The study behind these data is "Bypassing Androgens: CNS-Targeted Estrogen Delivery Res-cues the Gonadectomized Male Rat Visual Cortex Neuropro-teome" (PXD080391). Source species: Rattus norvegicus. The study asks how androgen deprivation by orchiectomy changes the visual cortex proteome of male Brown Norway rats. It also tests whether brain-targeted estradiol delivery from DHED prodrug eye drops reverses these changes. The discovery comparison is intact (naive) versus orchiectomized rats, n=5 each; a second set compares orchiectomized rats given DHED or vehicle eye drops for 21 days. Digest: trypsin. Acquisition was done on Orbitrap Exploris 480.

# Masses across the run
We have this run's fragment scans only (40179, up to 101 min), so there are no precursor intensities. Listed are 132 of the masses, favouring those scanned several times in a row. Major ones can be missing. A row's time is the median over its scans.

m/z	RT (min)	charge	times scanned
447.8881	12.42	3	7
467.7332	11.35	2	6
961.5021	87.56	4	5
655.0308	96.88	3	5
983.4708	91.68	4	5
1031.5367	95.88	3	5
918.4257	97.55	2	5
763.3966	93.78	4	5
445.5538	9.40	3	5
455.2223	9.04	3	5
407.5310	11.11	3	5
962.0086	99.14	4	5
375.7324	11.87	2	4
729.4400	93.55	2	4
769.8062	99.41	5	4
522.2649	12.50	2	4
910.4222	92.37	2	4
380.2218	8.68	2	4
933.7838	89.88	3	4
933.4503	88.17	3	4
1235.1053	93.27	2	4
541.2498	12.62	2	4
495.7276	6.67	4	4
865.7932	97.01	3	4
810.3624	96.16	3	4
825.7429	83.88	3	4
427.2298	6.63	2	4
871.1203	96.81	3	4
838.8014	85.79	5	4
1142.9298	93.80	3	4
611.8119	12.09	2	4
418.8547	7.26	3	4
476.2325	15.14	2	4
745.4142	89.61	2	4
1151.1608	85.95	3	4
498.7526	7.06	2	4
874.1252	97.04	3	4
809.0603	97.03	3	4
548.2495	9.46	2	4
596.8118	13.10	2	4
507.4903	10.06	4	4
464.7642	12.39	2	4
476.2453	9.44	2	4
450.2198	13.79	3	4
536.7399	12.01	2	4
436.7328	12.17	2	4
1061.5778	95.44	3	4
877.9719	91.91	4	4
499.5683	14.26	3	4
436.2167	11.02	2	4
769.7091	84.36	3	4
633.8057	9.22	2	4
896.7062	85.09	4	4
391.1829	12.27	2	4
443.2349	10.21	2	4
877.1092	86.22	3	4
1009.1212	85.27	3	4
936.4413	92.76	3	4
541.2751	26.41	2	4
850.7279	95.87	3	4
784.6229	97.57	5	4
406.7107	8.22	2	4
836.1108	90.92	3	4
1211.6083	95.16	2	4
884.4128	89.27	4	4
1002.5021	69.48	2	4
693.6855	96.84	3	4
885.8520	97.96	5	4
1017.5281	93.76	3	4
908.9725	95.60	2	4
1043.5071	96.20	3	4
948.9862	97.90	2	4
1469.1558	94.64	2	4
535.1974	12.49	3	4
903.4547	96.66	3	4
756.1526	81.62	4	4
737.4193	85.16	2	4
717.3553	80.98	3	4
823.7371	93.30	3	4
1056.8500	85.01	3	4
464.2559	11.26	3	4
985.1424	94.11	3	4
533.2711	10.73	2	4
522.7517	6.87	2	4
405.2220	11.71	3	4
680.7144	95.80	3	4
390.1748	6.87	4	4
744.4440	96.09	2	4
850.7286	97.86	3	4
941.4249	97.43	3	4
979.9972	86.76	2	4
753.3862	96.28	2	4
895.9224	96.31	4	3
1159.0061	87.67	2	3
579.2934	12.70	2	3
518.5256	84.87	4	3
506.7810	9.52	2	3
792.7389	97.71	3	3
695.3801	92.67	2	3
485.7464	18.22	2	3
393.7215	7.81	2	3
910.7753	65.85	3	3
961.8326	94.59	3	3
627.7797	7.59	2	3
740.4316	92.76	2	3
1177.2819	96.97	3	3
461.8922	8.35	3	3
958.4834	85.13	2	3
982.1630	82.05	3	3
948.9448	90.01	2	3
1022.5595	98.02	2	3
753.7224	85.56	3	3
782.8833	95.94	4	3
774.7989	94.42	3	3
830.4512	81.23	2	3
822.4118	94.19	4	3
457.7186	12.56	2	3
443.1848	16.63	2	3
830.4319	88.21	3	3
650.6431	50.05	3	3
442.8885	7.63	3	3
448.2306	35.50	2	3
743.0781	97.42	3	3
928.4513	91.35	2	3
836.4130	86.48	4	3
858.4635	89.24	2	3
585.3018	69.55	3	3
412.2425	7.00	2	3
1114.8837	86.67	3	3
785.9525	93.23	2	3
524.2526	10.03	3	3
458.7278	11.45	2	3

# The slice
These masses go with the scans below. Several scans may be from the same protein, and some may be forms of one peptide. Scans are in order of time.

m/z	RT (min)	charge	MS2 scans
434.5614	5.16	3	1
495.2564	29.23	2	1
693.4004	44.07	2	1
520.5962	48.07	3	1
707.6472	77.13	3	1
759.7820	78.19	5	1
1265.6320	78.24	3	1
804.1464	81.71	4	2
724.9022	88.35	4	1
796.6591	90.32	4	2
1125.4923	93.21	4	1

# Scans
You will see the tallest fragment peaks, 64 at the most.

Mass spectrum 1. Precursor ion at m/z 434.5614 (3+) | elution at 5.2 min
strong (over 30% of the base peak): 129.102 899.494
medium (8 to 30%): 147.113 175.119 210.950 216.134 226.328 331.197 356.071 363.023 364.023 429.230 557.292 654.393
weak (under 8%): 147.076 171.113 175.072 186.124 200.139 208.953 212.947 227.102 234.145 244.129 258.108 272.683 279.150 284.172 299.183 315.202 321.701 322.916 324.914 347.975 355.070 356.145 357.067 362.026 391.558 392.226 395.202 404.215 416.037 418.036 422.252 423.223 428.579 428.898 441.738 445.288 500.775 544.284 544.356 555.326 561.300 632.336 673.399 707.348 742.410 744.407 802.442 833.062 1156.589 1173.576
Match: KSSQEGKPEPSK, 0.90
Source protein: Succinate dehydrogenase assembly factor 4, mitochondrial (Sdhaf4, A6JJB3)
What each peak is:
m/z 147.113: y1 +K
m/z 234.145: y2 +S
m/z 331.197: y3 +P
m/z 557.292: y5 +PE
m/z 279.150: y5^2
m/z 742.410: y7 +GK
m/z 1173.576: y11
m/z 216.134: b2 +KS
m/z 129.102: y1-H2O

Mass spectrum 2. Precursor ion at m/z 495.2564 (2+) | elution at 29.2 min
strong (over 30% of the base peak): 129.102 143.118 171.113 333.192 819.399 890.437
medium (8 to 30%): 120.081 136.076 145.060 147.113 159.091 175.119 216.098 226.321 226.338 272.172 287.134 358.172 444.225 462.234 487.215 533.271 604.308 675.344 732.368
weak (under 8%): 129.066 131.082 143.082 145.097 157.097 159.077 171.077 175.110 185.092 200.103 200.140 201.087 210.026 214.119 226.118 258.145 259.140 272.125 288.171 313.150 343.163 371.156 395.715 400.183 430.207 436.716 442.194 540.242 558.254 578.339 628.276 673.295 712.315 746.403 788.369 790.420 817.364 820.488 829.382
Match: VASGAAAEWK, 0.99
Source protein: NADH-ubiquinone oxidoreductase 75 kDa subunit, mitochondrial (Ndufs1, Q66HF1)
What each peak is:
m/z 147.113: y1 +K
m/z 333.192: y2 +W
m/z 462.234: y3 +E
m/z 533.271: y4 +A
m/z 604.308: y5 +A
m/z 675.344: y6 +A
m/z 732.368: y7 +G
m/z 819.399: y8 +S
m/z 890.437: y9 +A
m/z 171.113: b2 +VA
m/z 258.145: b3 +S
m/z 129.102: y1-H2O
m/z 444.225: y3-H2O
m/z 358.172: y7-NH3^2
m/z 436.716: y9-H2O^2
m/z 143.118: a2
m/z 129.066: int(GA)
m/z 131.082: int(AS-CO)
m/z 143.082: int(AA)
m/z 145.060: int(SG)
m/z 159.077: int(AS)
m/z 200.103: int(GAA)
m/z 201.087: int(AE)
m/z 214.119: int(AAA)
m/z 216.098: int(ASG)
m/z 272.125: int(AAE)
m/z 287.134: int(ASGA)
m/z 343.163: int(AAAE)
m/z 159.091: imm(W)

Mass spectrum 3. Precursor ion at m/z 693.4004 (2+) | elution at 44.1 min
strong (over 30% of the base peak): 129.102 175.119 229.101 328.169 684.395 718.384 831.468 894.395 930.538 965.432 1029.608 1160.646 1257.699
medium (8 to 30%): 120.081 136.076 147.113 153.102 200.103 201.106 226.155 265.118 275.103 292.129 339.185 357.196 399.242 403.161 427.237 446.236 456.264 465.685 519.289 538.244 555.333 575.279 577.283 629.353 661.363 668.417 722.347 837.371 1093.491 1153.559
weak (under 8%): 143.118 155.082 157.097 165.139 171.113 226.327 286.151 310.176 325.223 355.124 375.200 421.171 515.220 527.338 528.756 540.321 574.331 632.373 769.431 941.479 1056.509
Match: KPMVVLGSSALQR, 0.99
Source protein: NADH-ubiquinone oxidoreductase 75 kDa subunit, mitochondrial (Ndufs1, Q66HF1)
What each peak is:
m/z 175.119: y1 +R
m/z 574.331: y5
m/z 661.363: y6 +S
m/z 718.384: y7 +G
m/z 831.468: y8 +L
m/z 930.538: y9 +V
m/z 1029.608: y10 +V
m/z 1160.646: y11 +M
m/z 1257.699: y12 +P
m/z 629.353: y12^2
m/z 226.155: b2 +KP
m/z 357.196: b3 +M
m/z 456.264: b4 +V
m/z 555.333: b5 +V
m/z 668.417: b6 +L
m/z 286.151: y2-NH3
m/z 339.185: b3-H2O
m/z 527.338: a5
m/z 684.395: p-H2O^2
m/z 143.118: int(LG-CO)
m/z 171.113: int(LG)
m/z 201.106: int(PM-CO)
m/z 229.101: int(PM)
m/z 328.169: int(PMV)
m/z 427.237: int(PMVV)
m/z 540.321: int(PMVVL)
Probably co-isolated: EYQAGDFEAAER (2+), giving y3 375.200, b3 421.171, y4 446.236, y5 575.279, y6 722.347, y7 837.371, y8 894.395, y9 965.432, y10 1093.491

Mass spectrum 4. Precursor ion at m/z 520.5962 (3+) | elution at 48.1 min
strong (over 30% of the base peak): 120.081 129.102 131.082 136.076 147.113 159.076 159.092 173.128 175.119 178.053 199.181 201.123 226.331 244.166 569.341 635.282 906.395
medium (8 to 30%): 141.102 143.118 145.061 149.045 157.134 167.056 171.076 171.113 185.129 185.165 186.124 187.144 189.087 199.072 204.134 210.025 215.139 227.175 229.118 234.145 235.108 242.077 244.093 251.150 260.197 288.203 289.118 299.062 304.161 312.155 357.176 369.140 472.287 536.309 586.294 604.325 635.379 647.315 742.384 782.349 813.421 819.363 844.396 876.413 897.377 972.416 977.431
Match: ILQDIASGN(deam)HEFSK, 0.90
Source protein: NADH-ubiquinone oxidoreductase 75 kDa subunit, mitochondrial (Ndufs1, Q66HF1)
What each peak is:
m/z 147.113: y1 +K
m/z 234.145: y2 +S
m/z 647.315: y5 +HEF
m/z 819.363: y7 +GN(deam)
m/z 906.395: y8 +S
m/z 977.431: y9 +A
m/z 227.175: b2 +IL
m/z 129.102: y1-H2O
m/z 199.181: a2
m/z 120.081: imm(F)

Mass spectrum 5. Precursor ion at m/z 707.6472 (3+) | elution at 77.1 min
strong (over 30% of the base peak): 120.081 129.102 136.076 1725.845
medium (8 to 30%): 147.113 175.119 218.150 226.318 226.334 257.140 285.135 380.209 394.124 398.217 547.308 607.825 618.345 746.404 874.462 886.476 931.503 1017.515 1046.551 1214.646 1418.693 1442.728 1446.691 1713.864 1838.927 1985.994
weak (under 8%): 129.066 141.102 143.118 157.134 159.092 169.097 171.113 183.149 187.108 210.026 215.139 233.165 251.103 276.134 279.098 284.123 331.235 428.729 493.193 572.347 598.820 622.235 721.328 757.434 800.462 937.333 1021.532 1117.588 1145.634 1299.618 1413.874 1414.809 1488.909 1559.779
Match: YDDVEEAN(deam)YFQQASELAK, 0.98
Source protein: NADH-ubiquinone oxidoreductase 75 kDa subunit, mitochondrial (Ndufs1, Q66HF1)
What each peak is:
m/z 147.113: y1 +K
m/z 218.150: y2 +A
m/z 331.235: y3 +L
m/z 547.308: y5 +SE
m/z 618.345: y6 +A
m/z 746.404: y7 +Q
m/z 874.462: y8 +Q
m/z 1021.532: y9 +F
m/z 1299.618: y11 +N(deam)Y
m/z 279.098: b2 +YD
m/z 394.124: b3 +D
m/z 493.193: b4 +V
m/z 622.235: b5 +E
m/z 129.102: y1-H2O
m/z 428.729: y8-H2O^2
m/z 251.103: a2
m/z 120.081: imm(F)
m/z 136.076: imm(Y)

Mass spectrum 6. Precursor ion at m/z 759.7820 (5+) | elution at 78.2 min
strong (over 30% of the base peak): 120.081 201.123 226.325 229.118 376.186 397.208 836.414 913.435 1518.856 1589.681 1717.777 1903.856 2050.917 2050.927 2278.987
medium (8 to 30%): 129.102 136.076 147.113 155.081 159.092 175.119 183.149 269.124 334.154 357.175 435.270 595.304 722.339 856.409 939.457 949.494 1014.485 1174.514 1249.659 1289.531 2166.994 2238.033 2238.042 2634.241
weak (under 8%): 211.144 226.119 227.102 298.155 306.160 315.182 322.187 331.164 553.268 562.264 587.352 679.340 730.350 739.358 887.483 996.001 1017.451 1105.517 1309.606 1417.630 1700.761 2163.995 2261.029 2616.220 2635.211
Match: QDLPKDC(cam)FIVYQGHHGDVGAPIADVILPGAAYTEK, 0.90
Source protein: NADH-ubiquinone oxidoreductase 75 kDa subunit, mitochondrial (Ndufs1, Q66HF1)
What each peak is:
m/z 147.113: y1 +K
m/z 306.160: y5^2
m/z 739.358: y7 +GA
m/z 836.414: y8 +P
m/z 949.494: y9 +L
m/z 357.175: b3 +QDL
m/z 2166.994: b19
m/z 2238.042: b20 +A
m/z 2634.241: b24
m/z 129.102: y1-H2O
m/z 722.339: y7-NH3
m/z 679.340: b6-H2O
m/z 2616.220: b24-H2O
m/z 226.119: int(GAP)
m/z 397.208: int(PIAD)
m/z 120.081: imm(F)
m/z 136.076: imm(Y)
Probably co-isolated: DLFWKGDKDC(cam)TGNFC(cam)LFR (3+), giving y1 175.119, b2 229.118, y2 322.187, b3 376.186, y3 435.270, b4 562.264, y4 595.304, y6 856.409, y7 913.435, y8 1014.485, y9 1174.514, y10 1289.531, y11 1417.630, y13 1589.681, y14 1717.777, y15 1903.856, y16 2050.927, y17 2163.995

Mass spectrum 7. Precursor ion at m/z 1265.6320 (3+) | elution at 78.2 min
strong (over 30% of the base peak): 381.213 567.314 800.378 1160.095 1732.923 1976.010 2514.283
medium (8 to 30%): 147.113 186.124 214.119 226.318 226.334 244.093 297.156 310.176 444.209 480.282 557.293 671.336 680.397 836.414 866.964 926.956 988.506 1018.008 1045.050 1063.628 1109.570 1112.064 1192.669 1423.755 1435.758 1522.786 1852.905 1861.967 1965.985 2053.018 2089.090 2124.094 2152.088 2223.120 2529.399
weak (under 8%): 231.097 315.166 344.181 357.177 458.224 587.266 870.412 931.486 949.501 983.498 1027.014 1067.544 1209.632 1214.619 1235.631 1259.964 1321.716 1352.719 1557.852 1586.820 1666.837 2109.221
The same neutral mass as scan 6, at another charge and at about the same time. Shared peaks include that scan's b3, y1, y8 and y9.
Match: QDLPKDC(cam)FIVYQGHHGDVGAPIADVILPGAAYTEK, 0.60
Source protein: NADH-ubiquinone oxidoreductase 75 kDa subunit, mitochondrial (Ndufs1, Q66HF1), if the peptide is right
What each peak is:
m/z 147.113: y1 +K
m/z 836.414: y8
m/z 949.501: y9 +L
m/z 1557.852: y15
m/z 244.093: b2 +QD
m/z 357.177: b3 +L
m/z 931.486: y9-H2O
m/z 1259.964: p-NH3^3

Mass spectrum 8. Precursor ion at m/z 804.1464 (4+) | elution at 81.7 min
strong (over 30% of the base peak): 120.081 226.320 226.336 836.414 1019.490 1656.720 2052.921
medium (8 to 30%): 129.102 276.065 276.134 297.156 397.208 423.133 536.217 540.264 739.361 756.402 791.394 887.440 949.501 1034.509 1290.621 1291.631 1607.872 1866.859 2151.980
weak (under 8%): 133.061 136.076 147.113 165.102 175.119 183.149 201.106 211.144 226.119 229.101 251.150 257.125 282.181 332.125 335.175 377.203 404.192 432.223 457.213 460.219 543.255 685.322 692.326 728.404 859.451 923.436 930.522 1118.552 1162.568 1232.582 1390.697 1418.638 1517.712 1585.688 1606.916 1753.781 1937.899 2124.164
Against scan 6, the neutral mass is about 581.32 Da lighter. The peaks in common include scan 6's y1, y7, y8 and y9. Shifted by that mass: scan 6's b19 to 1585.688 (b14 here), b20 to 1656.720 (b15 here), b24 to 2052.921 (b19 here).
Match: DC(cam)FIVYQGHHGDVGAPIADVILPGAAYTEK, 0.99
Source protein: NADH-ubiquinone oxidoreductase 75 kDa subunit, mitochondrial (Ndufs1, Q66HF1)
What each peak is:
m/z 147.113: y1 +K
m/z 377.203: y3 +TE
m/z 540.264: y4 +Y
m/z 739.361: y7 +GAA
m/z 836.414: y8 +P
m/z 949.501: y9 +L
m/z 276.065: b2 +DC(cam)
m/z 423.133: b3 +F
m/z 536.217: b4 +I
m/z 1585.688: b14
m/z 1656.720: b15 +A
m/z 1753.781: b16 +P
m/z 1866.859: b17 +I
m/z 1937.899: b18 +A
m/z 2052.921: b19 +D
m/z 2151.980: b20 +V
m/z 129.102: y1-H2O
m/z 183.149: int(PI-CO)
m/z 211.144: int(PI)
m/z 226.119: int(GAP)
m/z 282.181: int(API)
m/z 297.156: int(PGAA)
m/z 397.208: int(PIAD)
m/z 460.219: int(PGAAY)
m/z 120.081: imm(F)
m/z 136.076: imm(Y)

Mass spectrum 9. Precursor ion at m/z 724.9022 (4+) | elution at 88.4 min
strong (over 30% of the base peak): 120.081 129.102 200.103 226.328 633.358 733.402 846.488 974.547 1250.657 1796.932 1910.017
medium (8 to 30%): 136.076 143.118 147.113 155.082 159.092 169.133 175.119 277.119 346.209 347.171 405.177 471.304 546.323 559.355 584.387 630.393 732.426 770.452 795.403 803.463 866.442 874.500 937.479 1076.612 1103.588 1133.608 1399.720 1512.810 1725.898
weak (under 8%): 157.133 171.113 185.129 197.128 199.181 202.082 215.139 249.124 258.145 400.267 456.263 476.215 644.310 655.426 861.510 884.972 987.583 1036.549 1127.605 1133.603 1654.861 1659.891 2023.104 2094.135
Match: KPMVVLGSSALQRDDGAAILAAVSSIAQK, 0.90
Source protein: NADH-ubiquinone oxidoreductase 75 kDa subunit, mitochondrial (Ndufs1, Q66HF1)
What each peak is:
m/z 147.113: y1 +K
m/z 346.209: y3 +AQ
m/z 546.323: y5 +SI
m/z 633.358: y6 +S
m/z 732.426: y7 +V
m/z 803.463: y8 +A
m/z 874.500: y9 +A
m/z 987.583: y10 +L
m/z 456.263: b4
m/z 1654.861: b16
m/z 1725.898: b17 +A
m/z 1796.932: b18 +A
m/z 1910.017: b19 +I
m/z 2023.104: b20 +L
m/z 2094.135: b21 +A
m/z 129.102: y1-H2O
m/z 258.145: y2-NH3
m/z 733.402: b14-NH3^2
m/z 200.103: int(GAA)

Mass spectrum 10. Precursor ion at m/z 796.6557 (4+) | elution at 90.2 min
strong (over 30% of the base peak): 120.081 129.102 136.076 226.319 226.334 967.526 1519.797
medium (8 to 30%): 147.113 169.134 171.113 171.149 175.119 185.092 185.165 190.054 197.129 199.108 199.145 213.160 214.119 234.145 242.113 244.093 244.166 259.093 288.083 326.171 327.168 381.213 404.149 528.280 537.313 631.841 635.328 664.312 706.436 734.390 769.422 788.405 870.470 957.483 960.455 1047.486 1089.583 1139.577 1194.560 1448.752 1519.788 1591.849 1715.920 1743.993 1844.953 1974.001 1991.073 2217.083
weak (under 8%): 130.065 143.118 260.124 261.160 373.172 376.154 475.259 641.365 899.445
Match: VVEKDNDVLLHWAPVEEAGDPTQIFFSK, 0.99
Source protein: TBC1 domain family member 17 (Tbc1d17, A6JAS9)
What each peak is:
m/z 147.113: y1 +K
m/z 234.145: y2 +S
m/z 381.213: y3 +F
m/z 528.280: y4 +F
m/z 641.365: y5 +I
m/z 769.422: y6 +Q
m/z 870.470: y7 +T
m/z 967.526: y8 +P
m/z 1139.577: y10 +GD
m/z 199.145: b2 +VV
m/z 899.445: b8
m/z 631.841: b11^2 +LLH
m/z 1448.752: b12 +W
m/z 1519.788: b13 +A
m/z 1715.920: b15 +PV
m/z 1844.953: b16 +E
m/z 1974.001: b17 +E
m/z 2217.083: b20 +AGD
m/z 129.102: y1-H2O
m/z 475.259: y8-H2O^2
m/z 171.149: a2
m/z 244.093: int(AGD)
m/z 326.171: int(PVE)
m/z 327.168: int(PTQ)
m/z 373.172: int(EKD)
m/z 734.390: int(PTQIFF)
m/z 120.081: imm(F)

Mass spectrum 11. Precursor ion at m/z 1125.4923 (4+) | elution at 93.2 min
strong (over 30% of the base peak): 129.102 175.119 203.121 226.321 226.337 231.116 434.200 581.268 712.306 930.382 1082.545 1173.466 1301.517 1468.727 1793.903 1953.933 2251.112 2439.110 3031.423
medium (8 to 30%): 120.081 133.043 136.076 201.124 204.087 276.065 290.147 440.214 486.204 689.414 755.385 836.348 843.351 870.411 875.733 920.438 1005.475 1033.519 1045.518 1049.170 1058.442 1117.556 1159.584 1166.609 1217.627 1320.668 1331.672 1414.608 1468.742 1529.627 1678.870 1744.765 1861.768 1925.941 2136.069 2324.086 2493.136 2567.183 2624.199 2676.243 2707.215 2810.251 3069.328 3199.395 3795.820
Match: AREGVMEFLLANHPLDC(cam)PIC(cam)DQGGEC(cam)DLQDQSMMFGSDR, 0.99
Source protein: NADH-ubiquinone oxidoreductase 75 kDa subunit, mitochondrial (Ndufs1, Q66HF1)
What each peak is:
m/z 175.119: y1 +R
m/z 290.147: y2 +D
m/z 434.200: y4 +GS
m/z 581.268: y5 +F
m/z 712.306: y6 +M
m/z 843.351: y7 +M
m/z 930.382: y8 +S
m/z 1058.442: y9 +Q
m/z 1173.466: y10 +D
m/z 1301.517: y11 +Q
m/z 1414.608: y12 +L
m/z 1529.627: y13 +D
m/z 920.438: b8
m/z 1033.519: b9 +L
m/z 1217.627: b11 +LA
m/z 1331.672: b12 +N
m/z 1468.742: b13 +H
m/z 1678.870: b15 +PL
m/z 1793.903: b16 +D
m/z 1953.933: b17 +C(cam)
m/z 1082.545: b19^2 +PI
m/z 2324.086: b20 +C(cam)
m/z 2439.110: b21 +D
m/z 2567.183: b22 +Q
m/z 2624.199: b23 +G
m/z 2810.251: b25 +GE
m/z 1925.941: a17
m/z 203.121: int(VM-CO)
m/z 231.116: int(VM)
m/z 276.065: int(DC(cam))
m/z 486.204: int(PLDC(cam))
m/z 120.081: imm(F)
m/z 133.043: imm(C(cam))

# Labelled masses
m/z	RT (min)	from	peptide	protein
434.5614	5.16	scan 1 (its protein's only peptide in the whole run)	KSSQEGKPEPSK	Sdhaf4 (rests on one peptide)
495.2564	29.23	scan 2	VASGAAAEWK	Ndufs1
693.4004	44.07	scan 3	KPMVVLGSSALQR	Ndufs1
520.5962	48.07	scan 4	ILQDIASGN(deam)HEFSK	Ndufs1
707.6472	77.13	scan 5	YDDVEEAN(deam)YFQQASELAK	Ndufs1
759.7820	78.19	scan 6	QDLPKDC(cam)FIVYQGHHGDVGAPIADVILPGAAYTEK	Ndufs1
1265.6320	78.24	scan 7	QDLPKDC(cam)FIVYQGHHGDVGAPIADVILPGAAYTEK (uncertain)	Ndufs1, if the peptide is right
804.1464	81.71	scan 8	DC(cam)FIVYQGHHGDVGAPIADVILPGAAYTEK	Ndufs1
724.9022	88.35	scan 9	KPMVVLGSSALQRDDGAAILAAVSSIAQK	Ndufs1
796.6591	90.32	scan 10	VVEKDNDVLLHWAPVEEAGDPTQIFFSK	Tbc1d17
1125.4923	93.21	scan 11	AREGVMEFLLANHPLDC(cam)PIC(cam)DQGGEC(cam)DLQDQSMMFGSDR	Ndufs1

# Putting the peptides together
- Scans 2, 3, 4, 5, 6, 8, 9 and 11: 8 peptides of NADH-ubiquinone oxidoreductase 75 kDa subunit, mitochondrial (Ndufs1, Q66HF1). These scans cover residues 112-150, 451-464, 471-499, 502-511, 558-592 and 656-673 of its 727 residues. Scan 7 may belong here too.